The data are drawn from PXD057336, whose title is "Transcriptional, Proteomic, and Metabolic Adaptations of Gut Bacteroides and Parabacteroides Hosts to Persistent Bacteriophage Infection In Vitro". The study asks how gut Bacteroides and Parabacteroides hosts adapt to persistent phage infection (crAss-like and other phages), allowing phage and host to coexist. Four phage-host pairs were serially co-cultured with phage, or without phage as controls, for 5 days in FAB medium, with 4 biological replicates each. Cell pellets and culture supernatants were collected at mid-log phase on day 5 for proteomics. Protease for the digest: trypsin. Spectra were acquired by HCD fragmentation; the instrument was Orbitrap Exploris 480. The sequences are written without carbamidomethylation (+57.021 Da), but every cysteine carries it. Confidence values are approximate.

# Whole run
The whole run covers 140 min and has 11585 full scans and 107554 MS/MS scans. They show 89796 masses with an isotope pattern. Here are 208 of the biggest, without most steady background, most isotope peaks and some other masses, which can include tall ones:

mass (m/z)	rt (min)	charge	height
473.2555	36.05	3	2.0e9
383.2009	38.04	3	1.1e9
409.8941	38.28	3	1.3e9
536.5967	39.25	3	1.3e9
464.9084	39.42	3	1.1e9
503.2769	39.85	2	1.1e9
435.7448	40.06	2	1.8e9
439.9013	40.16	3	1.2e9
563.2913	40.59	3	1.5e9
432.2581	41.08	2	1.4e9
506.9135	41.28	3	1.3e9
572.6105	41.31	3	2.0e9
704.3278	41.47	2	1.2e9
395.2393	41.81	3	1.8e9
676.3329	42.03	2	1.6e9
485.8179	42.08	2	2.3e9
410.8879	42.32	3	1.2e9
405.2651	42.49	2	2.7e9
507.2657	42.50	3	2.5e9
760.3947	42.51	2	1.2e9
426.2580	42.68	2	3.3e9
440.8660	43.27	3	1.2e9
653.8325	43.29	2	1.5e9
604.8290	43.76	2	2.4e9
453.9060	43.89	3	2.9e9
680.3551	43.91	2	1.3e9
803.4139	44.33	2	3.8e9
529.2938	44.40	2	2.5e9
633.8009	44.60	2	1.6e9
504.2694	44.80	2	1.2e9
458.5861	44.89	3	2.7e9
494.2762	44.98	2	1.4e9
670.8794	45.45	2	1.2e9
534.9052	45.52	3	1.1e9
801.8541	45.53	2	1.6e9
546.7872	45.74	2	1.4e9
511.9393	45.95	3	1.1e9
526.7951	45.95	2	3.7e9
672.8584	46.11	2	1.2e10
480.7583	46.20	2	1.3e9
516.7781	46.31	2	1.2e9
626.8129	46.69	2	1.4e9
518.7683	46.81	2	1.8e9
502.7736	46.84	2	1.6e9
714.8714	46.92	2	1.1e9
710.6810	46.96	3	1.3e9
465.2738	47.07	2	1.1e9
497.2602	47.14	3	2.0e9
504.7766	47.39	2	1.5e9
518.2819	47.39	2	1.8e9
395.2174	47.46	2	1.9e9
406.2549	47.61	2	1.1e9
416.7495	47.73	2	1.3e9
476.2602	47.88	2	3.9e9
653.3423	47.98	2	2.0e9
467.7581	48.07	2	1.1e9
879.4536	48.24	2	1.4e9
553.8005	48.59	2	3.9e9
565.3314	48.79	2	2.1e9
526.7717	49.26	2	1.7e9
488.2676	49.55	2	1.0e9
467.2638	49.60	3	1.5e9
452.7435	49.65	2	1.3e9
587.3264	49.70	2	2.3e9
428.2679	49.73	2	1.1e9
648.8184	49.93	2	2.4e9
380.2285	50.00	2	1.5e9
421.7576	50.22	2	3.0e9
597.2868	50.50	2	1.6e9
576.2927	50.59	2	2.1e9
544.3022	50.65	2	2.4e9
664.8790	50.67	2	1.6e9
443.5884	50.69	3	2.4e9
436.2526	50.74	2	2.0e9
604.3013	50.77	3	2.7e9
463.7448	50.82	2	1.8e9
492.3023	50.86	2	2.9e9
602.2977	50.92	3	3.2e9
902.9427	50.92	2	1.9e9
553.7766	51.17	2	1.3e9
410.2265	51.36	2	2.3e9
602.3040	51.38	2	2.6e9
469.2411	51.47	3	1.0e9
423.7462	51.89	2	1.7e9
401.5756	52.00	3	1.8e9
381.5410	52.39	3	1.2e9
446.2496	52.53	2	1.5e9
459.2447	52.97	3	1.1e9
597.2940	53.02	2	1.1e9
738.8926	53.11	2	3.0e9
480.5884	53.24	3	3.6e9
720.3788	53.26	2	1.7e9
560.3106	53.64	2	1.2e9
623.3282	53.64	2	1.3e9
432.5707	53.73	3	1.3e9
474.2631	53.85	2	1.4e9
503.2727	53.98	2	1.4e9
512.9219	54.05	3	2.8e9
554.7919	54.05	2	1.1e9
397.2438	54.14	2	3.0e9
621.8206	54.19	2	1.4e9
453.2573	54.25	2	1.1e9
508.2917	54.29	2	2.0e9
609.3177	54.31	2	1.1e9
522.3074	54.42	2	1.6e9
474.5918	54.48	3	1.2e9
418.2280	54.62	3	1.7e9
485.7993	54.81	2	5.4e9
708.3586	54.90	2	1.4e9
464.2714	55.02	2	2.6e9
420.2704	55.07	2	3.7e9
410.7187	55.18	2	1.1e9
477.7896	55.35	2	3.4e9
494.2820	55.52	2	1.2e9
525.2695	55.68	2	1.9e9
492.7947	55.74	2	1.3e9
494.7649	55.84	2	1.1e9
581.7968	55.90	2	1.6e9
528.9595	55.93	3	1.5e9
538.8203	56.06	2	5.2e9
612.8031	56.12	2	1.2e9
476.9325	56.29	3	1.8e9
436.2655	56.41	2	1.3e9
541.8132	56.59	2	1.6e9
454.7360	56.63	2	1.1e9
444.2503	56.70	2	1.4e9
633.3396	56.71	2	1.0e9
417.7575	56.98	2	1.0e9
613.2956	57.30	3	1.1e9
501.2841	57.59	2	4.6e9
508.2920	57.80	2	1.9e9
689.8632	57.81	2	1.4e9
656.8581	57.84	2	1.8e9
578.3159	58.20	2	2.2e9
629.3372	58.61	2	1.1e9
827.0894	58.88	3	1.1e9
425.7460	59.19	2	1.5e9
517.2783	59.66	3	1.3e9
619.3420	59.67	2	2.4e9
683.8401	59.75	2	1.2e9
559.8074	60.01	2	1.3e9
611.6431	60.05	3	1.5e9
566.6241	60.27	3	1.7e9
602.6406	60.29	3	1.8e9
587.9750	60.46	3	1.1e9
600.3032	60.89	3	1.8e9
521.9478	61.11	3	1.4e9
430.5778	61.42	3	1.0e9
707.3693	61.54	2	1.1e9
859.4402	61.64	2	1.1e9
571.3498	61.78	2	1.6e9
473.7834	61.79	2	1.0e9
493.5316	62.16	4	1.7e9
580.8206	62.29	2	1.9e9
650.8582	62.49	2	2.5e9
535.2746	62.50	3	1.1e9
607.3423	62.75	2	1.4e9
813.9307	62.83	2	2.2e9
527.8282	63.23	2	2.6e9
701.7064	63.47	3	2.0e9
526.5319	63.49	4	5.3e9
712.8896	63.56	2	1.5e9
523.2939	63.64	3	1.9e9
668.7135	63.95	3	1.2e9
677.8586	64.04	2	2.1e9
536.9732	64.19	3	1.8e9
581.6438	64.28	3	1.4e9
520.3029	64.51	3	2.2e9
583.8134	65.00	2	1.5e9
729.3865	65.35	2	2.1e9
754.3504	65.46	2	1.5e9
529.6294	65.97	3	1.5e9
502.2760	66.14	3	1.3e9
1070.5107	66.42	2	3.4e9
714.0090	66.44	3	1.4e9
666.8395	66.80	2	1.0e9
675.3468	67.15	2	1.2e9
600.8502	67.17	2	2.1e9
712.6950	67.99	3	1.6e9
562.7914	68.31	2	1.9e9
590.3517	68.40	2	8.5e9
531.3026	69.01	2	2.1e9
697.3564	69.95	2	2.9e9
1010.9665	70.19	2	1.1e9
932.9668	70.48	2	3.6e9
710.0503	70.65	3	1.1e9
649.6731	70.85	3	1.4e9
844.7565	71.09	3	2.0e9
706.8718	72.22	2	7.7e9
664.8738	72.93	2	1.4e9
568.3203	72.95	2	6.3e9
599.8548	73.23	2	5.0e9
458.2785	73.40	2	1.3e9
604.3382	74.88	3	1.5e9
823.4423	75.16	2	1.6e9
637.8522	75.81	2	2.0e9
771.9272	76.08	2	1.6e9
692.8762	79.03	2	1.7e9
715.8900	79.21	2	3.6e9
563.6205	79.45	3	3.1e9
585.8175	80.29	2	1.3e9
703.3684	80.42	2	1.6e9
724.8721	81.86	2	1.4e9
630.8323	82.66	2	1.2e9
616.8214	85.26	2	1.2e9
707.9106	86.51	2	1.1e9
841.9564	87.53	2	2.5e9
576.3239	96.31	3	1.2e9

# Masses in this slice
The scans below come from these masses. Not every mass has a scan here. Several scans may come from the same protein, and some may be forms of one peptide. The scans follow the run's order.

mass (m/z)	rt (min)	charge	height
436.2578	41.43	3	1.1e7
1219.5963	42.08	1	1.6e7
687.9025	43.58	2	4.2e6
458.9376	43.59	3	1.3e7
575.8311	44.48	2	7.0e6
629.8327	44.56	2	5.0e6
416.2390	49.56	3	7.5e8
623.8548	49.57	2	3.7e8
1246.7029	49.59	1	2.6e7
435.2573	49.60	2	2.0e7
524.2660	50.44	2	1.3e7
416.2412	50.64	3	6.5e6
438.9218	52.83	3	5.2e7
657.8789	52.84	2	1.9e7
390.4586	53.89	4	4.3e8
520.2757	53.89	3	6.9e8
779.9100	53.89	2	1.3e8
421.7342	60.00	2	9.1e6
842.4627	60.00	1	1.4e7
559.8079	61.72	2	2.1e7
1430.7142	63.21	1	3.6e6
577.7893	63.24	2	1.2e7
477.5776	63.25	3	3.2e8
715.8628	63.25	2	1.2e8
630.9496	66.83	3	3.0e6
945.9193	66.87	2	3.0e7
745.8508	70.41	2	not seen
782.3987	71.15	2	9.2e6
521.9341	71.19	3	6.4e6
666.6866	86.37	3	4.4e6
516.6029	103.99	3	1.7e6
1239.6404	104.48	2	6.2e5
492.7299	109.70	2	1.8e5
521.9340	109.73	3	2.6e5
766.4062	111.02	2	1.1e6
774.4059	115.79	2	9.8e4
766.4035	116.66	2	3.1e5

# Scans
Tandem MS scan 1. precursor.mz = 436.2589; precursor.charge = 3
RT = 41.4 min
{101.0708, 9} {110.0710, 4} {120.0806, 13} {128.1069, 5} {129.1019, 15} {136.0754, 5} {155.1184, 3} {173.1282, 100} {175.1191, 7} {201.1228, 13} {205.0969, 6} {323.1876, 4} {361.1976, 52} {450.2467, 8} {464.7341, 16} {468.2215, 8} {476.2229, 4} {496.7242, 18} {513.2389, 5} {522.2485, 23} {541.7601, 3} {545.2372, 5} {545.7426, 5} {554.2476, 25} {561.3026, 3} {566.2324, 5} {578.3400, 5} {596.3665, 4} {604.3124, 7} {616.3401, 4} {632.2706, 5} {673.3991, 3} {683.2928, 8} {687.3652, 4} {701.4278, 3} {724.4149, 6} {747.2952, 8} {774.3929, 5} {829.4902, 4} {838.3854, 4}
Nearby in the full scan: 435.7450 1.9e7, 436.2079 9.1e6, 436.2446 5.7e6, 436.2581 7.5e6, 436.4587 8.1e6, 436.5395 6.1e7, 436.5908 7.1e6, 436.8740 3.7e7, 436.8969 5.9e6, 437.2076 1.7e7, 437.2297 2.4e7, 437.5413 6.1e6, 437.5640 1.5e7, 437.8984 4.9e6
Proposed sequence: RITGTSLKFQR, probability 0.90
From: Small ribosomal subunit protein bS18 (rpsR, Q8A5S6, Bacteroides thetaiotaomicron)
Peak identities: 120.0806 (imm(F)), 101.0708 (imm(Q)), 450.2467 (y3+), 175.1191 (y1+), 578.3400 (y4+), 616.3401 (b6+)

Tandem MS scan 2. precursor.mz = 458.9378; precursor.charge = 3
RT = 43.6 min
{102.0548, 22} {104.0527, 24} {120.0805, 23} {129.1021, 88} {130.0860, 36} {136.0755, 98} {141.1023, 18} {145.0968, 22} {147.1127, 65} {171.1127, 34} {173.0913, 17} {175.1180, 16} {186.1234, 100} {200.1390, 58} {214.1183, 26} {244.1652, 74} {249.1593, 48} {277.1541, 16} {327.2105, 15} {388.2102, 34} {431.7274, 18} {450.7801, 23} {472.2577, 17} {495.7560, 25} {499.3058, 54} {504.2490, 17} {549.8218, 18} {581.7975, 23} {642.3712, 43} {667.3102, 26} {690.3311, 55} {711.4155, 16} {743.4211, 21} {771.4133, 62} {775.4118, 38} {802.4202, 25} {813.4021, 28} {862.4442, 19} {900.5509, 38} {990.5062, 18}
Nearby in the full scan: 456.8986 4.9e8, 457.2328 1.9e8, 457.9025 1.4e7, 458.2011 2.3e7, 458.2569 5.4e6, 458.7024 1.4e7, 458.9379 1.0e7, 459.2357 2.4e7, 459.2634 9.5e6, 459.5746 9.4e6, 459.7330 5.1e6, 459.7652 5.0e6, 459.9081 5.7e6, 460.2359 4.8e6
Proposed sequence: YLTPPSVDVKKK, probability 0.90
From: Small ribosomal subunit protein bS18 (rpsR, Q8A5S6, Bacteroides thetaiotaomicron)
Peak identities: 136.0755 (imm(Y)), 129.1021 (y1-H2O+), 147.1127 (y1+), 499.3058 (y9++), 249.1593 (a2+), 900.5509 (y8+), 130.0860 (y1-NH3+), 450.7801 (y8++), 277.1541 (b2+)

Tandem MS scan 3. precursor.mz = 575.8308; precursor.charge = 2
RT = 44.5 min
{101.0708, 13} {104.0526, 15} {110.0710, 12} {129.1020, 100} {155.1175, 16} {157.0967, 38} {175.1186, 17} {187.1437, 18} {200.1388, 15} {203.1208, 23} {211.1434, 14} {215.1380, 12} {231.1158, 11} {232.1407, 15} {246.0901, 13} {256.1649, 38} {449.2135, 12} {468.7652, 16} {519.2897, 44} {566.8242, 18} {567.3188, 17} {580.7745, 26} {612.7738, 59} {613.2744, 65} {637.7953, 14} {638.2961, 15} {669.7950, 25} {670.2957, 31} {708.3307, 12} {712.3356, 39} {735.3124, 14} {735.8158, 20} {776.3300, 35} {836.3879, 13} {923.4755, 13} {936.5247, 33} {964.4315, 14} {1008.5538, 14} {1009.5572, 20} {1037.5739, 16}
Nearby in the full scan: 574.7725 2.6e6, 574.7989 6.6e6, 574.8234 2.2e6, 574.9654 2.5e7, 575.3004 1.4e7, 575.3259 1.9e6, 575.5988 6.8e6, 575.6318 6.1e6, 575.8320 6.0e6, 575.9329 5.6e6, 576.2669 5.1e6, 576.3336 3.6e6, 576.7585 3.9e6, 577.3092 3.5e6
Proposed sequence: ITGTSLKFQR, probability 0.90
From: Small ribosomal subunit protein bS18 (rpsR, Q8A5S6, Bacteroides thetaiotaomicron)
Peak identities: 519.2897 (y9++), 936.5247 (y8+), 566.8242 (precursor-H2O++), 187.1437 (a2+), 567.3188 (precursor-NH3++), 175.1186 (y1+), 468.7652 (y8++), 1037.5739 (y9+), 101.0708 (imm(Q)), 215.1380 (b2+)

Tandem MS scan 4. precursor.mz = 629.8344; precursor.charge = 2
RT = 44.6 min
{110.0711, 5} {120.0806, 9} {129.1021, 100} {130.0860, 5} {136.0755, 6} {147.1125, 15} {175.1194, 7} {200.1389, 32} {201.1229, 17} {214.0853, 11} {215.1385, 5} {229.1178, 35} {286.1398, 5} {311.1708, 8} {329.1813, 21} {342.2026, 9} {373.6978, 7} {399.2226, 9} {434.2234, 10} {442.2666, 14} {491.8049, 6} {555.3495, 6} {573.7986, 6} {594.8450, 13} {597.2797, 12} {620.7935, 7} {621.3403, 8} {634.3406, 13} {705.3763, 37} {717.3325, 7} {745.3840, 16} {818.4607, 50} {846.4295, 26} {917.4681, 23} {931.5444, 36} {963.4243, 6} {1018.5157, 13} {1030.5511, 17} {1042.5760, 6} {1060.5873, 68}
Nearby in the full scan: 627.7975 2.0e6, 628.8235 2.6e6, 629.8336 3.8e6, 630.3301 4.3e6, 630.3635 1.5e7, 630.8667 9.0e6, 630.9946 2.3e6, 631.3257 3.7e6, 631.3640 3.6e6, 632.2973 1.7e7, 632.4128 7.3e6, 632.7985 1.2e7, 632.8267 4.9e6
Proposed sequence: VELATGAQQDVK, probability 0.90
From: Xylan 1,4-beta-xylosidase (xyl3A_4, A0A6N2WQQ6, Bacteroides intestinalis)
Peak identities: 129.1021 (y1-H2O+), 229.1178 (b2+), 846.4295 (y8+), 917.4681 (y9+), 201.1229 (a2+), 1030.5511 (y10+), 745.3840 (y7+), 147.1125 (y1+), 342.2026 (b3+), 130.0860 (y1-NH3+)
Another precursor seems to contribute: AKEIIATVSAEK (2+), giving 200.1389 (b2+), 329.1813 (b3+), 434.2234 (y4+), 442.2666 (b4+), 555.3495 (b5+), 634.3406 (y6+), 705.3763 (y7+), 818.4607 (y8+), 931.5444 (y9+), 1060.5873 (y10+)

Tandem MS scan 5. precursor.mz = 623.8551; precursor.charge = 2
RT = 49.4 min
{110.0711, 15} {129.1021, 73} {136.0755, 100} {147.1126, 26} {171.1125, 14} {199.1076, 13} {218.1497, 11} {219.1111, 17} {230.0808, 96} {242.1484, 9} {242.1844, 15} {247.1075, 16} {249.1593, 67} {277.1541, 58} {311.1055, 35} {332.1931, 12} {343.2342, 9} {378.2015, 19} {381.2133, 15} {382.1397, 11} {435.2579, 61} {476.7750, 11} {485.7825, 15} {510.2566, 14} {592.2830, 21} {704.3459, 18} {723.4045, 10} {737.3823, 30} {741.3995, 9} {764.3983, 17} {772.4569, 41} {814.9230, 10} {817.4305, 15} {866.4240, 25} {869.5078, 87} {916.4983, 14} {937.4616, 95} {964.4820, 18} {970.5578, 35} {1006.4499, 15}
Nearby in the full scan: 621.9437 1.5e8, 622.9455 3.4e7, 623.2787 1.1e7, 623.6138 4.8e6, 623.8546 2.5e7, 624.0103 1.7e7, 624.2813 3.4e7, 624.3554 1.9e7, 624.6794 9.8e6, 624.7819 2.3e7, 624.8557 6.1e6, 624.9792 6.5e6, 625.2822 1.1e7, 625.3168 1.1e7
Against scan 2, this peptide measures about 128.10 Da lighter. The peaks in common include scan 2's b2+ and y1+. Moved by the same mass, divided by the ion's charge: scan 2's y8+ to 772.4569 (y7+ here), y9++ to 435.2579 (y8++ here).
Proposed sequence: YLTPPSVDVKK, probability 0.90
From: Small ribosomal subunit protein bS18 (rpsR, Q8A5S6, Bacteroides thetaiotaomicron)
Peak identities: 136.0755 (imm(Y)), 869.5078 (y8+), 129.1021 (y1-H2O+), 249.1593 (a2+), 435.2579 (y8++), 277.1541 (b2+), 772.4569 (y7+), 970.5578 (y9+), 147.1126 (y1+), 378.2015 (b3+), 485.7825 (y9++), 171.1125 (TP-CO internal), 199.1076 (TP internal), 476.7750 (y9-H2O++)
Another precursor seems to contribute: YM[Oxidation]AEGAVEYAK (2+), giving 218.1497 (y2+), 311.1055 (b2+), 381.2133 (y3+), 382.1397 (b3+), 510.2566 (y4+), 737.3823 (y7+), 866.4240 (y8+), 937.4616 (y9+)

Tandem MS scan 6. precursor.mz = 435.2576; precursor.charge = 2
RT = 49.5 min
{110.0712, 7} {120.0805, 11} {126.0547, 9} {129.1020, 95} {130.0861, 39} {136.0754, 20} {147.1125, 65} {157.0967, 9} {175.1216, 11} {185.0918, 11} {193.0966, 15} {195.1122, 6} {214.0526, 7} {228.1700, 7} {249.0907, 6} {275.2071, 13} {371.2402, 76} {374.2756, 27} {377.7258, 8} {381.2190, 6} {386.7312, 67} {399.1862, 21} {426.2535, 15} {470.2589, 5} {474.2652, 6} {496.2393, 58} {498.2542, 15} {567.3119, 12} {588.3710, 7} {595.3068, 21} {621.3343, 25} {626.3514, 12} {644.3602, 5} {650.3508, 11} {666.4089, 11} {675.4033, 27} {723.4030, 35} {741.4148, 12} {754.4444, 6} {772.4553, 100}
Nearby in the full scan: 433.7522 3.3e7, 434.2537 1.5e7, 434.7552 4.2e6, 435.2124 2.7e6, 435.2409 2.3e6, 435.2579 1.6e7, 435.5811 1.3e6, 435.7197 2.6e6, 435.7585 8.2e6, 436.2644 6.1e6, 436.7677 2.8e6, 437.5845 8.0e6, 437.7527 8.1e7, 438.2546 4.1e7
Proposed sequence: PPSVDVKK, probability 0.99
From: Small ribosomal subunit protein bS18 (rpsR, Q8A5S6, Bacteroides thetaiotaomicron)
Peak identities: 772.4553 (y7+), 129.1020 (y1-H2O+), 386.7312 (y7++), 147.1125 (y1+), 496.2393 (b5+), 130.0861 (y1-NH3+), 723.4030 (b7+), 374.2756 (y3+), 675.4033 (y6+), 399.1862 (PSVD internal), 595.3068 (b6+), 426.2535 (precursor-H2O++), 498.2542 (PSVDV internal), 275.2071 (y2+), 567.3119 (a6+), 626.3514 (PSVDVK internal), 185.0918 (PS internal), 157.0967 (PS-CO internal), 377.7258 (y7-H2O++), 228.1700 (VK internal), 588.3710 (y5+), 754.4444 (y7-H2O+), 195.1122 (b2+)

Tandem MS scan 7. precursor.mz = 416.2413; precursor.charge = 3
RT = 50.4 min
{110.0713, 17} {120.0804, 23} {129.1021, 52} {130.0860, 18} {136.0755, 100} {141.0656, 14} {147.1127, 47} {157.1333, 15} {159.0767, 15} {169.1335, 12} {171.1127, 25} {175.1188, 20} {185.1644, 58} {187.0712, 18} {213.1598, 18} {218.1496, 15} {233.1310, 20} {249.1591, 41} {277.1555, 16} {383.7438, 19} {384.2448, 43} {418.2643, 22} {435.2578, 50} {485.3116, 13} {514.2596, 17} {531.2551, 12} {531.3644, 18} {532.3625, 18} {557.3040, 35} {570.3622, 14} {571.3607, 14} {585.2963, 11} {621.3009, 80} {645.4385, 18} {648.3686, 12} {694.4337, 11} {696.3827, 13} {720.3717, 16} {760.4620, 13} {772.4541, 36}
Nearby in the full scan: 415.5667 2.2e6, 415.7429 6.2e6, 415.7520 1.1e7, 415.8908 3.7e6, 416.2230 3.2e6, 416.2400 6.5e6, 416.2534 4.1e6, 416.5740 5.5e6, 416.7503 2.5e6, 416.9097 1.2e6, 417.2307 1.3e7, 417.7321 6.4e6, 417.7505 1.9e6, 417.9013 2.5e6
Same neutral mass as scan 5, at another charge. The peaks in common include that scan's b2+, y1+, y7+ and y8++.
Proposed sequence: YLTPPSVDVKK, probability 0.90
From: Small ribosomal subunit protein bS18 (rpsR, Q8A5S6, Bacteroides thetaiotaomicron)
Peak identities: 136.0755 (imm(Y)), 129.1021 (y1-H2O+), 435.2578 (y8++), 147.1127 (y1+), 249.1591 (a2+), 772.4541 (y7+), 130.0860 (y1-NH3+), 277.1555 (b2+), 570.3622 (y5-H2O+)

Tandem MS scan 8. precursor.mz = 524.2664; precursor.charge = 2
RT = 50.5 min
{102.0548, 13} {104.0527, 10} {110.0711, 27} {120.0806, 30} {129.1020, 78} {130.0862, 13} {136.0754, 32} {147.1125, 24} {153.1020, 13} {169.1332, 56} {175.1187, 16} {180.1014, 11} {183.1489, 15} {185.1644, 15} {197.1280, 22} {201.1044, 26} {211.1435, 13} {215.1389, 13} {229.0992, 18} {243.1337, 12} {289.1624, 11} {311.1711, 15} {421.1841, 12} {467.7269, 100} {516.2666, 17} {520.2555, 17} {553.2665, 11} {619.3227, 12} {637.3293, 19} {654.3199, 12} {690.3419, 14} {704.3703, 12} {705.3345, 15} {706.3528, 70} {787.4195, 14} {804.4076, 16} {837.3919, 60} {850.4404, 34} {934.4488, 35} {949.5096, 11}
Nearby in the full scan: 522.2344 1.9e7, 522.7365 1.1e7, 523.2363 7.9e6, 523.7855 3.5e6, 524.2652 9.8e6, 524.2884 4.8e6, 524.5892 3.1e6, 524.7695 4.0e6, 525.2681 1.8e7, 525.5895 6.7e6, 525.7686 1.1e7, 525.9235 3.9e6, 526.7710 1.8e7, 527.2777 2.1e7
Proposed sequence: IPMSVVNCK, probability 0.90
From: Xylan 1,4-beta-xylosidase (xyl3A_4, A0A6N2WQQ6, Bacteroides intestinalis)
Peak identities: 467.7269 (y8++), 129.1020 (y1-H2O+), 706.3528 (y6+), 837.3919 (y7+), 934.4488 (y8+), 147.1125 (y1+), 520.2555 (y4+), 183.1489 (a2+), 130.0862 (y1-NH3+), 211.1435 (b2+), 421.1841 (y3+), 619.3227 (y5+), 104.0527 (imm(M))

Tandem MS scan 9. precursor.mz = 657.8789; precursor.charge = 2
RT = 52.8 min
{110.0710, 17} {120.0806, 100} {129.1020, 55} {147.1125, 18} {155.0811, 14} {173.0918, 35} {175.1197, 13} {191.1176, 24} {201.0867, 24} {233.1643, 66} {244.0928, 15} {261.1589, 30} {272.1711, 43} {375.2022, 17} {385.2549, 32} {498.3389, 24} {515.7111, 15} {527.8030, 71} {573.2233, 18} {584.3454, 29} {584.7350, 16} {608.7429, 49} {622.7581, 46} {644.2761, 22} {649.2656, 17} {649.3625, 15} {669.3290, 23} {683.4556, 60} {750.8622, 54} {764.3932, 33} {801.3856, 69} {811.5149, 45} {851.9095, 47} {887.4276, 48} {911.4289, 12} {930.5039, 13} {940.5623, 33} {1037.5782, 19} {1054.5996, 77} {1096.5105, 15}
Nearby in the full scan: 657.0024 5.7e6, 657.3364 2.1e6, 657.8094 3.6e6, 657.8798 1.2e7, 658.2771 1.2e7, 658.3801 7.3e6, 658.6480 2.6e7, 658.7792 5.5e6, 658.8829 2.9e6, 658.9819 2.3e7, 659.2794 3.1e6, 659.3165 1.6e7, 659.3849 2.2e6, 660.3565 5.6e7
Proposed sequence: FLNEQGKILPR, probability 0.99
From: Small ribosomal subunit protein bS18 (rpsR, Q8A5S6, Bacteroides thetaiotaomicron)
Peak identities: 120.0806 (imm(F)), 1054.5996 (y9+), 527.8030 (y9++), 233.1643 (a2+), 683.4556 (y6+), 811.5149 (y7+), 272.1711 (y2+), 940.5623 (y8+), 385.2549 (y3+), 261.1589 (b2+), 584.3454 (y10++), 498.3389 (y4+), 1037.5782 (y9-NH3+), 375.2022 (b3+), 244.0928 (NE internal), 649.3625 (precursor-NH3++), 930.5039 (b8+), 175.1197 (y1+)

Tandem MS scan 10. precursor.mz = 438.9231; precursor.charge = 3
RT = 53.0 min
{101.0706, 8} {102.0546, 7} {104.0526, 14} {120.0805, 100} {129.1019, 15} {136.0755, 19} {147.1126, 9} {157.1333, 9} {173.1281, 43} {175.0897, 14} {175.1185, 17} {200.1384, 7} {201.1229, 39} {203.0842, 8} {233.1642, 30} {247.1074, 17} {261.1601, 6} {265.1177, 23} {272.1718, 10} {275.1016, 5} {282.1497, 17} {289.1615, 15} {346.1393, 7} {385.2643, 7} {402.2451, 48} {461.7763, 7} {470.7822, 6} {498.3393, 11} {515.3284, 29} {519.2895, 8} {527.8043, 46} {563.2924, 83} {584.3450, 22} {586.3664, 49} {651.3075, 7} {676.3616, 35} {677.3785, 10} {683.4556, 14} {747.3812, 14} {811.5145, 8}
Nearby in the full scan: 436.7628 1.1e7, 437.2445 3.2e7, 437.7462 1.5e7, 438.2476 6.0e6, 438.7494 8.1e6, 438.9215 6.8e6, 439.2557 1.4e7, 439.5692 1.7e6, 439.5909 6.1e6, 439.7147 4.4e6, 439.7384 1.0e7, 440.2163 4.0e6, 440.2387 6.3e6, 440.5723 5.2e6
Same neutral mass as scan 9, in a different charge state and at about the same time. The peaks in common include that scan's b2+, y1+, y2+, y4+, y6+, y7+, y9++ and y10++.
Proposed sequence: FLNEQGKILPR, probability 0.99
From: Small ribosomal subunit protein bS18 (rpsR, Q8A5S6, Bacteroides thetaiotaomicron)
Peak identities: 120.0805 (imm(F)), 527.8043 (y9++), 233.1642 (a2+), 584.3450 (y10++), 175.1185 (y1+), 683.4556 (y6+), 498.3393 (y4+), 272.1718 (y2+), 811.5145 (y7+), 519.2895 (y9-NH3++), 101.0706 (imm(Q)), 461.7763 (y8-H2O++), 102.0546 (imm(E)), 470.7822 (y8++), 261.1601 (b2+)

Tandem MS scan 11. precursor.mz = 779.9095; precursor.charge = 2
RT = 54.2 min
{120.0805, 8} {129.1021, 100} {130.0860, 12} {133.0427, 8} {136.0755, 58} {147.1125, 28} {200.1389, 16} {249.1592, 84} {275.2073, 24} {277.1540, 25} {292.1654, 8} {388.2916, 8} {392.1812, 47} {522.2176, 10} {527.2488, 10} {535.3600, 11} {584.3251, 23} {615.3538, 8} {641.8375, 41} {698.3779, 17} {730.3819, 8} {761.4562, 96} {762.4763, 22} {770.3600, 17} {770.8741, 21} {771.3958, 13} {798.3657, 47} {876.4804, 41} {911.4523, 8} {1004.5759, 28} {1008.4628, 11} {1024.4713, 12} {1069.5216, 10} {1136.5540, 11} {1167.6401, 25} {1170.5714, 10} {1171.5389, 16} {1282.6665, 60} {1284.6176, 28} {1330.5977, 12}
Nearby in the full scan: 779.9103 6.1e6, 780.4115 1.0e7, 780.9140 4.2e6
Proposed sequence: YIDYKDPEFLKK, probability 0.99
From: Small ribosomal subunit protein bS18 (rpsR, Q8A5S6, Bacteroides thetaiotaomicron)
Peak identities: 129.1021 (y1-H2O+), 761.4562 (y6+), 249.1592 (a2+), 1282.6665 (y10+), 136.0755 (imm(Y)), 392.1812 (b3+), 798.3657 (b6+), 876.4804 (y7+), 641.8375 (y10++), 1004.5759 (y8+), 1284.6176 (b10+), 147.1125 (y1+), 1167.6401 (y9+), 277.1540 (b2+), 275.2073 (y2+), 584.3251 (y9++), 698.3779 (y11++), 1171.5389 (b9+), 771.3958 (precursor-NH3++), 130.0860 (y1-NH3+), 535.3600 (y4+), 522.2176 (DYKD internal), 120.0805 (imm(F)), 292.1654 (YK internal), 388.2916 (y3+), 615.3538 (PEFLK internal)

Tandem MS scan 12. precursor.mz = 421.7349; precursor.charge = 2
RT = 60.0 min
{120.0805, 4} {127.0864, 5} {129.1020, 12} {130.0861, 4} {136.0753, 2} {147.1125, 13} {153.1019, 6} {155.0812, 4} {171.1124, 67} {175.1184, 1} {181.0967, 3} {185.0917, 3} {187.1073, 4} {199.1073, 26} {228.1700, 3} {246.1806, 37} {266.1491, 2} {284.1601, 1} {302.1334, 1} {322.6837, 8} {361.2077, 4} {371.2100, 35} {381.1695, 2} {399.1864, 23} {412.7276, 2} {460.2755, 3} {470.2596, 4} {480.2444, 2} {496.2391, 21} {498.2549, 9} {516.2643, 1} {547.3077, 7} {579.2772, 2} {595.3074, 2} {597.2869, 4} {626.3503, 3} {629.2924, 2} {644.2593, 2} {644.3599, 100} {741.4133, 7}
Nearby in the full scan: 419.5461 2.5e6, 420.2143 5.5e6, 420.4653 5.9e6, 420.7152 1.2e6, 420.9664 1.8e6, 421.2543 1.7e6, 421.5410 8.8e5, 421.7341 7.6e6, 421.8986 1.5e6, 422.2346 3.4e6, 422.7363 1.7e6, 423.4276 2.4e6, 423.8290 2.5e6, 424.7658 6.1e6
Proposed sequence: TPPSVDVK, probability 0.99
From: Small ribosomal subunit protein bS18 (rpsR, Q8A5S6, Bacteroides thetaiotaomicron)
Peak identities: 644.3599 (y6+), 171.1124 (a2+), 246.1806 (y2+), 371.2100 (y7++), 199.1073 (b2+), 399.1864 (PSVD internal), 496.2391 (PPSVD internal), 147.1125 (y1+), 129.1020 (y1-H2O+), 498.2549 (PSVDV internal), 322.6837 (y6++), 547.3077 (y5+), 741.4133 (y7+), 361.2077 (y3+), 597.2869 (b6+), 130.0861 (y1-NH3+), 187.1073 (SV internal), 626.3503 (y6-H2O+), 181.0967 (b2-H2O+), 460.2755 (y4+), 185.0917 (PS internal), 228.1700 (y2-H2O+), 579.2772 (b6-H2O+), 266.1491 (PSV-H2O internal), 595.3074 (PPSVDV internal), 412.7276 (precursor-H2O++), 284.1601 (PSV internal), 302.1334 (SVD internal)

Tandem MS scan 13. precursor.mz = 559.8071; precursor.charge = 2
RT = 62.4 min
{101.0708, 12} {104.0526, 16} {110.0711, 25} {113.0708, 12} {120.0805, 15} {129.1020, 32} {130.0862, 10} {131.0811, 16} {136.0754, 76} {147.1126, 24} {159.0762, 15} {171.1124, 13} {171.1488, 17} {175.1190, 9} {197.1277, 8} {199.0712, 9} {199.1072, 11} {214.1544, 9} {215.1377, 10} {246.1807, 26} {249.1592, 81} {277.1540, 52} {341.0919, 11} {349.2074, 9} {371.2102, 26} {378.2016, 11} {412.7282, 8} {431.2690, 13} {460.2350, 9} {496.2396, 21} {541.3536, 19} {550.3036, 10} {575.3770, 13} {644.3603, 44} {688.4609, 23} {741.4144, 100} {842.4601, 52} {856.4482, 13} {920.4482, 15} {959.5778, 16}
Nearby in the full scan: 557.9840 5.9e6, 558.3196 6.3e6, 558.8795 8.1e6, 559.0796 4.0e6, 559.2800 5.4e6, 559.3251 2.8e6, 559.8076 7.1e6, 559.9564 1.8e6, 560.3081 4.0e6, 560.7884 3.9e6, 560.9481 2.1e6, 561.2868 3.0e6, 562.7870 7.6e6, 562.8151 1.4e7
Compared with scan 5, this peptide measures about 128.10 Da lighter. Shared peaks include scan 5's b2+, b3+ and y1+. Moved by the same mass, divided by the ion's charge: scan 5's y7+ to 644.3603 (y6+ here), y8+ to 741.4144 (y7+ here), y8++ to 371.2102 (y7++ here), y9+ to 842.4601 (y8+ here).
Proposed sequence: YLTPPSVDVK, probability 0.99
From: Small ribosomal subunit protein bS18 (rpsR, Q8A5S6, Bacteroides thetaiotaomicron)
Peak identities: 741.4144 (y7+), 249.1592 (a2+), 136.0754 (imm(Y)), 842.4601 (y8+), 277.1540 (b2+), 644.3603 (y6+), 129.1020 (y1-H2O+), 371.2102 (y7++), 246.1807 (y2+), 147.1126 (y1+), 496.2396 (PPSVD internal), 171.1124 (TP-CO internal), 378.2016 (b3+), 199.1072 (TP internal), 215.1377 (LT internal), 130.0862 (y1-NH3+), 412.7282 (y8-H2O++), 197.1277 (LT-H2O internal)

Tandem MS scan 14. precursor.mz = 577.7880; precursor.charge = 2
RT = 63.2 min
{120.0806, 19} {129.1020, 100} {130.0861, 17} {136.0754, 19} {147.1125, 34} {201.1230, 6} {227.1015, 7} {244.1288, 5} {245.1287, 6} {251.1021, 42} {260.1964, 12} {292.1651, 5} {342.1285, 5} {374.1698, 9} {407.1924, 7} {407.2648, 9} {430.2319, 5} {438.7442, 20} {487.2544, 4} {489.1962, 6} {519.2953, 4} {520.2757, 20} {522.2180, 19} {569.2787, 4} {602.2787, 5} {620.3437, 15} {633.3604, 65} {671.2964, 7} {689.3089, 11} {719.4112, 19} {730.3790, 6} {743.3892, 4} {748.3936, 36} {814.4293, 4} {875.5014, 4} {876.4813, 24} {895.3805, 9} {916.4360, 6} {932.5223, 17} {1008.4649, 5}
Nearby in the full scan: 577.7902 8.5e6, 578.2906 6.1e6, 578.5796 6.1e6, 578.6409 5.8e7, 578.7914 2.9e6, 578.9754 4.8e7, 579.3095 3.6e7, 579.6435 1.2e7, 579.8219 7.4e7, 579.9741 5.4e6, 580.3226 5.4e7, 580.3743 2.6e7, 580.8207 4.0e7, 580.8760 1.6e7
Proposed sequence: DYKDPEFLK, probability 0.99
From: Small ribosomal subunit protein bS18 (rpsR, Q8A5S6, Bacteroides thetaiotaomicron)
Peak identities: 129.1020 (y1-H2O+), 633.3604 (y5+), 251.1021 (a2+), 748.3936 (y6+), 147.1125 (y1+), 876.4813 (y7+), 520.2757 (y8++), 438.7442 (y7++), 136.0754 (imm(Y)), 120.0806 (imm(F)), 522.2180 (b4+), 130.0861 (y1-NH3+), 260.1964 (y2+), 895.3805 (b7+), 407.2648 (y3+), 374.1698 (PEF internal), 407.1924 (b3+), 227.1015 (PE internal), 730.3790 (y6-H2O+), 489.1962 (DPEF internal), 244.1288 (KD internal), 292.1651 (YK internal), 430.2319 (y7-NH3++), 1008.4649 (b8+), 342.1285 (DPE internal), 487.2544 (PEFL internal), 569.2787 (precursor-NH3++)

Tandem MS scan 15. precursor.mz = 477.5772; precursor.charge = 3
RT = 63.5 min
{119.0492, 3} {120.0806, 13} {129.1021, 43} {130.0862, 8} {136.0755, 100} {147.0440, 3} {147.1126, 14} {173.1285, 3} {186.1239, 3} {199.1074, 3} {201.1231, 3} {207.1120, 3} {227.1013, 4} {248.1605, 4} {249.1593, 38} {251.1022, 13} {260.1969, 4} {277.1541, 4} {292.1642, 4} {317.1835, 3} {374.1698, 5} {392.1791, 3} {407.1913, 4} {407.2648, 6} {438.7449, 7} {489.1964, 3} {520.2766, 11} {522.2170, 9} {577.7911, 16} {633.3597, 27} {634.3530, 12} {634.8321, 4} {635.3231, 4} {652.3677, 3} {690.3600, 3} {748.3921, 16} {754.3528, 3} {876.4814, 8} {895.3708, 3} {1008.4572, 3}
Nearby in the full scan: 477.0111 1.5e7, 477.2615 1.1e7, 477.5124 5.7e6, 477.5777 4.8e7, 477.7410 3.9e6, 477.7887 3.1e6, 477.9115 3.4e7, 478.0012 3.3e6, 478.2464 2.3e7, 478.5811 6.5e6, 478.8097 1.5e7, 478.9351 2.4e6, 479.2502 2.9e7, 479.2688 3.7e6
Against scan 11, this peptide measures about 128.09 Da lighter. Recurring here: scan 11's b2+, b3+ and y1+. Moved by the same mass: scan 11's y3+ to 260.1969 (y2+ here), y4+ to 407.2648 (y3+ here), y6+ to 633.3597 (y5+ here), y7+ to 748.3921 (y6+ here), y8+ to 876.4814 (y7+ here).
Proposed sequence: YIDYKDPEFLK, probability 0.99
From: Small ribosomal subunit protein bS18 (rpsR, Q8A5S6, Bacteroides thetaiotaomicron)
Peak identities: 136.0755 (imm(Y)), 129.1021 (y1-H2O+), 249.1593 (a2+), 633.3597 (y5+), 577.7911 (y9++), 748.3921 (y6+), 147.1126 (y1+), 120.0806 (imm(F)), 520.2766 (y8++), 522.2170 (DYKD internal), 130.0862 (y1-NH3+), 876.4814 (y7+), 438.7449 (y7++), 407.2648 (y3+), 374.1698 (b3-H2O+), 277.1541 (b2+), 260.1969 (y2+), 407.1913 (DYK internal), 292.1642 (YK internal), 227.1013 (PE internal), 392.1791 (b3+), 489.1964 (DPEF internal), 317.1835 (y5++), 199.1074 (PE-CO internal)

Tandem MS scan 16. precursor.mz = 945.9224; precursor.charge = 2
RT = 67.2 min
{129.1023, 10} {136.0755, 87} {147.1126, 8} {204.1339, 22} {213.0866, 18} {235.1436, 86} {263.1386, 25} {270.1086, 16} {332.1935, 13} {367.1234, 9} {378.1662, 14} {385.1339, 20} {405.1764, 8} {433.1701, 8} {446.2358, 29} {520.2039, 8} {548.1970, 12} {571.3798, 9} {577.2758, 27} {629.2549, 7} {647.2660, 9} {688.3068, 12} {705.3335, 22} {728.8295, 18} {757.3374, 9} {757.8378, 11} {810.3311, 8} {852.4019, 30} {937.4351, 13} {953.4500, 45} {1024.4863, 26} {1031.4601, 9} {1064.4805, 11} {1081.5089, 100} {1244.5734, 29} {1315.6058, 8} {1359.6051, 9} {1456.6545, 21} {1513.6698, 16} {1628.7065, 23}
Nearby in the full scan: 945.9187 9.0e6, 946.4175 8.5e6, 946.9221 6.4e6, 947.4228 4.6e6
Proposed sequence: YVDGPDYGATFQMNQGK, probability 0.99
From: HIT family protein (DWX27_03415, A0AAQ0RUD9, Bacteroides intestinalis)
Peak identities: 1081.5089 (y10+), 136.0755 (imm(Y)), 235.1436 (a2+), 953.4500 (y8+), 852.4019 (y7+), 446.2358 (y4+), 1244.5734 (y11+), 577.2758 (y5+), 1024.4863 (y9+), 263.1386 (b2+), 1628.7065 (y15+), 204.1339 (y2+), 705.3335 (y6+), 1456.6545 (y13+), 385.1339 (DGPD internal), 728.8295 (y13++), 213.0866 (PD internal), 1513.6698 (y14+), 270.1086 (DGP internal), 378.1662 (b3+), 332.1935 (y3+), 688.3068 (y6-NH3+), 757.8378 (y14++ 13C), 1064.4805 (y10-NH3+), 129.1023 (y1-H2O+), 757.3374 (y14++), 1359.6051 (y12+), 647.2660 (b6+), 810.3311 (b7+), 147.1126 (y1+), 433.1701 (GPDY internal), 629.2549 (b6-H2O+)

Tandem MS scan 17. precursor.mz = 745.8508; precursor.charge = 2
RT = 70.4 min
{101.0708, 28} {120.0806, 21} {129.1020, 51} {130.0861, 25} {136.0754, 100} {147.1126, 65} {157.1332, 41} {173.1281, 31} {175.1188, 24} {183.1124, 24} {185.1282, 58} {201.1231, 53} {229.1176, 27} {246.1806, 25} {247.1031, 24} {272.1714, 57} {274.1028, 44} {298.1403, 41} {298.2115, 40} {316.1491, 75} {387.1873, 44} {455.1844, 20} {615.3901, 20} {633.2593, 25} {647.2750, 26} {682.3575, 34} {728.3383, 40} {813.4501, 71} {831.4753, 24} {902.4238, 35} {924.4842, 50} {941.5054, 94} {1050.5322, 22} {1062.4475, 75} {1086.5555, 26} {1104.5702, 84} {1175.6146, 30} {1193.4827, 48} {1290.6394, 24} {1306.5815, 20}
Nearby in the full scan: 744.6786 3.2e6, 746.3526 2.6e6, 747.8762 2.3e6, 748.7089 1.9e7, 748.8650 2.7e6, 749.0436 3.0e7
Proposed sequence: ALLMCDDSEAIPR, probability 0.99
From: Xylan 1,4-beta-xylosidase (xyl3A_4, A0A6N2WQQ6, Bacteroides intestinalis)
Peak identities: 1062.4475 (y9+), 185.1282 (b2+), 272.1714 (y2+), 1193.4827 (y10+), 157.1332 (a2+), 298.2115 (b3+), 902.4238 (y8+), 175.1188 (y1+), 1306.5815 (y11+)

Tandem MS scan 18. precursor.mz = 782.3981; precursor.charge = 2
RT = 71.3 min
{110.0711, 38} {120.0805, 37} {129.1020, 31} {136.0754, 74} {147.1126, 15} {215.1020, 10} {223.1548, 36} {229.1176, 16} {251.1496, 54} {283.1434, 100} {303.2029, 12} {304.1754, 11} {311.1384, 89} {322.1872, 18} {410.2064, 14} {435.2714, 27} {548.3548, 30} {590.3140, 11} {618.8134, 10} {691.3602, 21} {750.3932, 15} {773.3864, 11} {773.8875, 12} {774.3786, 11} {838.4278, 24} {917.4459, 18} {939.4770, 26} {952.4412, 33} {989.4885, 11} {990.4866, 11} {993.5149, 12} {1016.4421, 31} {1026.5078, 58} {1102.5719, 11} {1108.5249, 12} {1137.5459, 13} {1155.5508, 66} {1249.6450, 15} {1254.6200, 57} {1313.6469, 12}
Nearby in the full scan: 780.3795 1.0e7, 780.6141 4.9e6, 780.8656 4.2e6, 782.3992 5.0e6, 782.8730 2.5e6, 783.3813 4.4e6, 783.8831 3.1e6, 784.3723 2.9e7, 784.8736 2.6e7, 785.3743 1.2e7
Proposed sequence: HLALLPYVTDM[Oxidation]M[Oxidation]K, probability 0.90
From: Small ribosomal subunit protein bS18 (rpsR, Q8A5S6, Bacteroides thetaiotaomicron)
Peak identities: 136.0754 (imm(Y)), 251.1496 (b2+), 110.0711 (imm(H)), 223.1548 (a2+), 952.4412 (y8-CH4SO+), 129.1020 (y1-H2O+), 1016.4421 (y8+), 548.3548 (b5+), 435.2714 (b4+), 322.1872 (b3+), 147.1126 (y1+), 1249.6450 (y11-CH4SO+), 1313.6469 (y11+), 773.8875 (precursor-NH3++), 304.1754 (b3-H2O+), 773.3864 (precursor-H2O++)

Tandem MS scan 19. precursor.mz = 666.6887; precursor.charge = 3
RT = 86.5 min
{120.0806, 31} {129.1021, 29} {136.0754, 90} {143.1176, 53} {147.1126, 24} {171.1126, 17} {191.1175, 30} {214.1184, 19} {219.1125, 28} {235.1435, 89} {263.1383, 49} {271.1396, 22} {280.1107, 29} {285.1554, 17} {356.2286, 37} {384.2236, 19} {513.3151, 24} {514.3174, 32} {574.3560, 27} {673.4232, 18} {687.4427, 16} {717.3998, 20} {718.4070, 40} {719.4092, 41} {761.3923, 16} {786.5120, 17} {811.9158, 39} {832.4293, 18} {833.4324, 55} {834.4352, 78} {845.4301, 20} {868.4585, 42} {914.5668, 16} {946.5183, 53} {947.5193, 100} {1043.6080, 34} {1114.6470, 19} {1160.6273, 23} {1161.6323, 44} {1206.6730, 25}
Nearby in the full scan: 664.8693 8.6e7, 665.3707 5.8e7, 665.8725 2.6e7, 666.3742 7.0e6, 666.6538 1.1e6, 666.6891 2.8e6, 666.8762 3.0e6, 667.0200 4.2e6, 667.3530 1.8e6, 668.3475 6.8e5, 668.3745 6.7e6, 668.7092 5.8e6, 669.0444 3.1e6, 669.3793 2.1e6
Proposed sequence: VYLTDAEYNELIEAVKK, probability 0.98
From: HIT family protein (DWX27_03415, A0AAQ0RUD9, Bacteroides intestinalis)
Peak identities: 136.0754 (imm(Y)), 235.1435 (a2+), 263.1383 (b2+), 868.4585 (y15++), 811.9158 (y14++), 1043.6080 (y9+), 129.1021 (y1-H2O+), 574.3560 (y5+), 1206.6730 (y10+), 147.1126 (y1+), 761.3923 (y13++), 687.4427 (y6+)

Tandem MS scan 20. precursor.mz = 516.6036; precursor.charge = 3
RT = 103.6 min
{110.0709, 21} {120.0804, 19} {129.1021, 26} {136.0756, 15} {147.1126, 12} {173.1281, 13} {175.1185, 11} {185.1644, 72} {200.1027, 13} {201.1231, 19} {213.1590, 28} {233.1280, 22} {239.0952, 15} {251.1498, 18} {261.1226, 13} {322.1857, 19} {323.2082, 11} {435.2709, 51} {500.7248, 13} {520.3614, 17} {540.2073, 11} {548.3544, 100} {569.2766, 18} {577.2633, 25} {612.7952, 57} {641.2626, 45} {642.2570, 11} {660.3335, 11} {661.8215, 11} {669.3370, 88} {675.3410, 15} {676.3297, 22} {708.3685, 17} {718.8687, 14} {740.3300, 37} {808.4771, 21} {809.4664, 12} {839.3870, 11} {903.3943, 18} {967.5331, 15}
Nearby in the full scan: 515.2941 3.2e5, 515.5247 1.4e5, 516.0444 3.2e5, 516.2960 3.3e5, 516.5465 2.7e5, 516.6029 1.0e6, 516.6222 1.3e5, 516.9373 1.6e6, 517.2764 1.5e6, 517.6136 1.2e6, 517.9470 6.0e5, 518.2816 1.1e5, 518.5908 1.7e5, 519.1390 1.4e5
Against scan 18, this peptide measures about 15.99 Da lighter. Shared peaks include scan 18's b2+, b3+, b4+, b5+ and y1+.
Proposed sequence: HLALLPYVTDM[Oxidation]MK, probability 0.50; HLALLPYVTDMM[Oxidation]K, probability 0.45
Localization is not certain.
From: Small ribosomal subunit protein bS18 (rpsR, Q8A5S6, Bacteroides thetaiotaomicron)
Peak identities (first sequence): 548.3544 (b5+), 435.2709 (b4+), 641.2626 (y5+), 740.3300 (y6+), 129.1021 (y1-H2O+), 577.2633 (y5-CH4SO+), 676.3297 (y6-CH4SO+), 233.1280 (PY-CO internal), 808.4771 (b7+), 110.0709 (imm(H)), 201.1231 (VT internal), 322.1857 (b3+), 903.3943 (y7+), 251.1498 (b2+), 520.3614 (a5+), 136.0756 (imm(Y)), 261.1226 (PY internal), 500.7248 (y8++), 173.1281 (VT-CO internal), 147.1126 (y1+), 323.2082 (b6++)

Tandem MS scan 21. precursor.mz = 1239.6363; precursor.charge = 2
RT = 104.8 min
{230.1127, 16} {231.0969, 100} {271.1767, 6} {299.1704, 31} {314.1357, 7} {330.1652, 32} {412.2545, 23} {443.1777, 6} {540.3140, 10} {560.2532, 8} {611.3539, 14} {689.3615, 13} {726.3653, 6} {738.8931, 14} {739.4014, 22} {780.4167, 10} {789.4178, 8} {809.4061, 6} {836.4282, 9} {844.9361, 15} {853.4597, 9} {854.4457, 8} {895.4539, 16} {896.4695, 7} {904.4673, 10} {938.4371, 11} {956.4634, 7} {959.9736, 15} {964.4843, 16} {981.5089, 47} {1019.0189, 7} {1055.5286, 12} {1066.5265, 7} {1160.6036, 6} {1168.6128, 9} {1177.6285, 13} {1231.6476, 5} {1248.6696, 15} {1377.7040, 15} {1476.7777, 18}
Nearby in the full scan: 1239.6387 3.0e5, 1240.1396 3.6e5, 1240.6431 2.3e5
Proposed sequence: not identified

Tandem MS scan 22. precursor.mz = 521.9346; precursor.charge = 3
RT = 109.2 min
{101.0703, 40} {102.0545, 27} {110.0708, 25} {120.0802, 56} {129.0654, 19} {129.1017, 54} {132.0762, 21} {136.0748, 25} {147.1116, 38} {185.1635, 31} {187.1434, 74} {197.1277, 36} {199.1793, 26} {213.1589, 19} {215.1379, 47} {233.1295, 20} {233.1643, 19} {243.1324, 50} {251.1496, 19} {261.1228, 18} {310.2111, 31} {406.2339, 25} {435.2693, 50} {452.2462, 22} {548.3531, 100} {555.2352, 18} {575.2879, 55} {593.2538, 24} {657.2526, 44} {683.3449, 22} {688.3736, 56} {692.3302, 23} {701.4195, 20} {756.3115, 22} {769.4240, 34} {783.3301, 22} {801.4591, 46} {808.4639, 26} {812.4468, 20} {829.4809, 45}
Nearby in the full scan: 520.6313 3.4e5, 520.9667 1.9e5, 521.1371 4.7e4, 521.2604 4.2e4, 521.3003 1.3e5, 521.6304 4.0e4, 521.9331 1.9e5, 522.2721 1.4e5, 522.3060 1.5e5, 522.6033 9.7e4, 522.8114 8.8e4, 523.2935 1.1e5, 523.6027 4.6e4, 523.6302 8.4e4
Same neutral mass as scan 18, in a different charge state, but 38 min later. Recurring here: scan 18's b2+, b4+, b5+ and y1+.
Proposed sequence: HLALLPYVTDM[Oxidation]M[Oxidation]K, probability 0.99
From: Small ribosomal subunit protein bS18 (rpsR, Q8A5S6, Bacteroides thetaiotaomicron)
Peak identities: 548.3531 (b5+), 129.1017 (y1-H2O+), 435.2693 (b4+), 657.2526 (y5+), 147.1116 (y1+), 808.4639 (b7+), 110.0708 (imm(H)), 136.0748 (imm(Y)), 593.2538 (y5-CH4SO+), 756.3115 (y6+), 251.1496 (b2+)

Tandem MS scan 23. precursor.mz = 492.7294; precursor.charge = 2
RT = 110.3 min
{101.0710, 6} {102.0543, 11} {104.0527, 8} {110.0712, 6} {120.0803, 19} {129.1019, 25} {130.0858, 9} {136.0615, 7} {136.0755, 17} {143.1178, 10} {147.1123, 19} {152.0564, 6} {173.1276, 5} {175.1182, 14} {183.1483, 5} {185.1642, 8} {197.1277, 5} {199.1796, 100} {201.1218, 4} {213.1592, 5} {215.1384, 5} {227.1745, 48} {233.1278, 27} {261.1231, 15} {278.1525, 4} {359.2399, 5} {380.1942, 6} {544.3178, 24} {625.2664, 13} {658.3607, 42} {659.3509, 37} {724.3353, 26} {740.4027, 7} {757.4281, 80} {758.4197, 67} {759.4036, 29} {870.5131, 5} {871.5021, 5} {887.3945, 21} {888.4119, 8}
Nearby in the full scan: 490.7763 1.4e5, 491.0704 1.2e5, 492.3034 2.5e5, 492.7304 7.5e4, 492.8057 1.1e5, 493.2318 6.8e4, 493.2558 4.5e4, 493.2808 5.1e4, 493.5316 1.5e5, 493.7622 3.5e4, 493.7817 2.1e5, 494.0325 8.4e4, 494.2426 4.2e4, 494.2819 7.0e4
Proposed sequence: PYVTDMMK, probability 0.99
From: Small ribosomal subunit protein bS18 (rpsR, Q8A5S6, Bacteroides thetaiotaomicron)
Peak identities: 233.1278 (a2+), 724.3353 (y6+), 129.1019 (y1-H2O+), 887.3945 (y7+), 147.1123 (y1+), 136.0755 (imm(Y)), 261.1231 (b2+), 625.2664 (y5+), 130.0858 (y1-NH3+), 104.0527 (imm(M)), 278.1525 (y2+)

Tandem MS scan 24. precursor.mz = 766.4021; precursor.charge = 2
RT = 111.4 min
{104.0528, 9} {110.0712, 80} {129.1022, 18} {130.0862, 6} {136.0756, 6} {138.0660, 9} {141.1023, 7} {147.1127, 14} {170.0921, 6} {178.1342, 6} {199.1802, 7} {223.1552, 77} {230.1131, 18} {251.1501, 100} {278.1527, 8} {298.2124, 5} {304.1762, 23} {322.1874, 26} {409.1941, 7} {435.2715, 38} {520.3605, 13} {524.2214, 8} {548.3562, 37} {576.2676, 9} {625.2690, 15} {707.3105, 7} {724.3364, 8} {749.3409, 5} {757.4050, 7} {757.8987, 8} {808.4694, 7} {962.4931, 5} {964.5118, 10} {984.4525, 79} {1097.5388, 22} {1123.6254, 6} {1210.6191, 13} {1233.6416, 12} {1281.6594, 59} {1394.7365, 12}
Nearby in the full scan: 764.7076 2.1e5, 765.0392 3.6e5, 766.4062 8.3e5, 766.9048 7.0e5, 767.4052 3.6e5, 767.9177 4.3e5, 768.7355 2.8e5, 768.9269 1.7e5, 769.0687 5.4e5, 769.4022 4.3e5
Against scan 18, the neutral mass is about 31.99 Da lighter. Shared peaks include that scan's b2+, b3+, b4+, b5+ and y1+. Shifted by that mass: that scan's y8+ to 984.4525, y11+ to 1281.6594.
Proposed sequence: HLALLPYVTDMMK, probability 0.99
From: Small ribosomal subunit protein bS18 (rpsR, Q8A5S6, Bacteroides thetaiotaomicron)
Peak identities: 251.1501 (b2+), 110.0712 (imm(H)), 984.4525 (y8+), 223.1552 (a2+), 1281.6594 (y11+), 435.2715 (b4+), 548.3562 (b5+), 322.1874 (b3+), 304.1762 (b3-H2O+), 1097.5388 (y9+), 129.1022 (y1-H2O+), 625.2690 (y5+), 147.1127 (y1+), 1210.6191 (y10+), 520.3605 (a5+), 1394.7365 (y12+), 104.0528 (imm(M)), 576.2676 (PYVTD internal), 278.1527 (y2+), 524.2214 (y4+), 724.3364 (y6+), 409.1941 (y3+), 757.4050 (precursor-H2O++), 707.3105 (y6-NH3+), 808.4694 (b7+), 136.0756 (imm(Y)), 130.0862 (y1-NH3+), 298.2124 (LAL internal)

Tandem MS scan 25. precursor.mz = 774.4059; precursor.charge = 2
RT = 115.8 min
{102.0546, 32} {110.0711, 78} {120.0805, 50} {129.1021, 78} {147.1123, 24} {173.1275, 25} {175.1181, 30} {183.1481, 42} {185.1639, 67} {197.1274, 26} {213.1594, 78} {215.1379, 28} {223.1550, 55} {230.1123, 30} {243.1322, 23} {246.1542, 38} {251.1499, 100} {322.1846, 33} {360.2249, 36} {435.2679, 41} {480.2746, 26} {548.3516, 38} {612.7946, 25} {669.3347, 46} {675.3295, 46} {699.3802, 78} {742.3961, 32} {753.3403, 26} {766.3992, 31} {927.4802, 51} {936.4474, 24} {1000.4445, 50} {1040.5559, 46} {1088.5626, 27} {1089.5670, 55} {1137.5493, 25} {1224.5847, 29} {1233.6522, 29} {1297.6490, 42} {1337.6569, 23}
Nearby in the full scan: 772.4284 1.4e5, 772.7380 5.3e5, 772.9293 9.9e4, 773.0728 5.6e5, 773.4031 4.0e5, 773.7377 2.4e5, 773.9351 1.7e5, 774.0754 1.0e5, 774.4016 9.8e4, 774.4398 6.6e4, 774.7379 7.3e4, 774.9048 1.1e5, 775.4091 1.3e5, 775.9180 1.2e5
Compared with scan 18, the neutral mass is about 15.98 Da lighter. Recurring here: scan 18's b2+, b3+, b4+, b5+ and y1+. Shifted by that mass: that scan's y8+ to 1000.4445, y11+ to 1297.6490.
Proposed sequence: HLALLPYVTDM[Oxidation]MK, probability 0.55; HLALLPYVTDMM[Oxidation]K, probability 0.30
Localization is not certain.
From: Small ribosomal subunit protein bS18 (rpsR, Q8A5S6, Bacteroides thetaiotaomicron)
Peak identities (first sequence): 251.1499 (b2+), 129.1021 (y1-H2O+), 110.0711 (imm(H)), 223.1550 (a2+), 1000.4445 (y8+), 1297.6490 (y11+), 435.2679 (b4+), 548.3516 (b5+), 322.1846 (b3+), 742.3961 (precursor-CH4SO++), 1233.6522 (y11-CH4SO+), 936.4474 (y8-CH4SO+), 147.1123 (y1+)

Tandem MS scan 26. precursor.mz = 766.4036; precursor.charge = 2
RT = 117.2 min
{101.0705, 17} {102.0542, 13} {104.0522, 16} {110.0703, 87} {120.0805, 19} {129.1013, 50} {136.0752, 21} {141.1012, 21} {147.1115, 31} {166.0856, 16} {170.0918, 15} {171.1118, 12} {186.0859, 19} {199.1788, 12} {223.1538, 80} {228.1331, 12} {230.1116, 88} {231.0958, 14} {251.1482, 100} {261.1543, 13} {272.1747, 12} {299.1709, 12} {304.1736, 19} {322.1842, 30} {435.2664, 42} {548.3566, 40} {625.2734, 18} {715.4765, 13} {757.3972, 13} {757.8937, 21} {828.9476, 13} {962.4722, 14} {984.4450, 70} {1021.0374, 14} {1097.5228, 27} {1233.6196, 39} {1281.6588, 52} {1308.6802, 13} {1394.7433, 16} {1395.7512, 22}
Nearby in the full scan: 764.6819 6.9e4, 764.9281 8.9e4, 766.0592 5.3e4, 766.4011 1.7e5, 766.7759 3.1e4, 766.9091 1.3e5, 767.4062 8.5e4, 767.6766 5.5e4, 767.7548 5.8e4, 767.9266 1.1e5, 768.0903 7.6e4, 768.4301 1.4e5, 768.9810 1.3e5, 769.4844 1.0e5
The same precursor as scan 24, but 6 min later. Recurring here: scan 24's b4+, b5+, y1+, y5+, y8+, y9+, y11+ and y12+.
Proposed sequence: HLALLPYVTDMMK, probability 0.99
From: Small ribosomal subunit protein bS18 (rpsR, Q8A5S6, Bacteroides thetaiotaomicron)
Peak identities: 251.1482 (b2+), 110.0703 (imm(H)), 223.1538 (a2+), 984.4450 (y8+), 1281.6588 (y11+), 129.1013 (y1-H2O+), 435.2664 (b4+), 548.3566 (b5+), 147.1115 (y1+), 322.1842 (b3+), 1097.5228 (y9+), 1395.7512 (y12+ 13C), 136.0752 (imm(Y)), 757.8937 (precursor-NH3++), 304.1736 (b3-H2O+), 625.2734 (y5+), 104.0522 (imm(M)), 1394.7433 (y12+), 757.3972 (precursor-H2O++)

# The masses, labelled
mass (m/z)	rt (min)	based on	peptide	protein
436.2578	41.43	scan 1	RITGTSLKFQR	rpsR
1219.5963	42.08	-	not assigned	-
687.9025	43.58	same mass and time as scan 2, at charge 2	YLTPPSVDVKKK	rpsR
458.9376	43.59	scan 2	YLTPPSVDVKKK	rpsR
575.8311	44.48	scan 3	ITGTSLKFQR	rpsR
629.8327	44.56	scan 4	VELATGAQQDVK	Xylan 1,4-beta-xylosidase (A0A6N2WQQ6)
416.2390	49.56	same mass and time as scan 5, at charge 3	YLTPPSVDVKK	rpsR
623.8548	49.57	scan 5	YLTPPSVDVKK	rpsR
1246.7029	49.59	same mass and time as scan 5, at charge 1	YLTPPSVDVKK	rpsR
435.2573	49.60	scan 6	PPSVDVKK	rpsR
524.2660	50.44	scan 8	IPMSVVNCK	Xylan 1,4-beta-xylosidase (A0A6N2WQQ6)
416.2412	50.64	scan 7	YLTPPSVDVKK	rpsR
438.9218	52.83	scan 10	FLNEQGKILPR	rpsR
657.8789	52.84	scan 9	FLNEQGKILPR	rpsR
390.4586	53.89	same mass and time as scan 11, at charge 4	YIDYKDPEFLKK	rpsR
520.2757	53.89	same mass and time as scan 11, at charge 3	YIDYKDPEFLKK	rpsR
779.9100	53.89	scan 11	YIDYKDPEFLKK	rpsR
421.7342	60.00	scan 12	TPPSVDVK	rpsR
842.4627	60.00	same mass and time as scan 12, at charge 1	TPPSVDVK	rpsR
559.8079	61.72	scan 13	YLTPPSVDVK	rpsR
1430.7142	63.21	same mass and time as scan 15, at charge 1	YIDYKDPEFLK	rpsR
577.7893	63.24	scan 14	DYKDPEFLK	rpsR
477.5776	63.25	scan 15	YIDYKDPEFLK	rpsR
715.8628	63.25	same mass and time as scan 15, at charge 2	YIDYKDPEFLK	rpsR
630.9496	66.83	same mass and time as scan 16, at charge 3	YVDGPDYGATFQMNQGK	HIT family protein (A0AAQ0RUD9)
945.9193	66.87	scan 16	YVDGPDYGATFQMNQGK	HIT family protein (A0AAQ0RUD9)
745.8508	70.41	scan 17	ALLMCDDSEAIPR	Xylan 1,4-beta-xylosidase (A0A6N2WQQ6)
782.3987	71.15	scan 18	HLALLPYVTDM[Oxidation]M[Oxidation]K	rpsR
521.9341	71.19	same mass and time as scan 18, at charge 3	HLALLPYVTDM[Oxidation]M[Oxidation]K	rpsR
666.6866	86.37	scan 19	VYLTDAEYNELIEAVKK	HIT family protein (A0AAQ0RUD9)
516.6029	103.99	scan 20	HLALLPYVTDM[Oxidation]MK (site uncertain)	rpsR
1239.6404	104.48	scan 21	not assigned	-
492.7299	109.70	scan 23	PYVTDMMK	rpsR
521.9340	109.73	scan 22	HLALLPYVTDM[Oxidation]M[Oxidation]K	rpsR
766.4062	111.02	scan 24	HLALLPYVTDMMK	rpsR
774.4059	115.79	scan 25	HLALLPYVTDM[Oxidation]MK (site uncertain)	rpsR
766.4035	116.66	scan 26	HLALLPYVTDMMK	rpsR

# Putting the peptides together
- Scans 1, 2, 3, 5, 6, 7, 9, 10, 11, 12, 13, 14, 15, 18, 20, 22, 23, 24, 25 and 26: 13 peptides of Small ribosomal subunit protein bS18 (rpsR, Q8A5S6, Bacteroides thetaiotaomicron). These scans cover residues 11-22, 34-67 and 78-90 of its 90 residues.
- Scans 4, 8 and 17: 3 peptides of Xylan 1,4-beta-xylosidase (xyl3A_4, A0A6N2WQQ6, Bacteroides intestinalis). These scans cover residues 47-59, 351-359 and 805-816 of its 862 residues.
- Scans 16 and 19: 2 peptides of HIT family protein (DWX27_03415, A0AAQ0RUD9, Bacteroides intestinalis). These scans cover residues 106-139 of its 141 residues.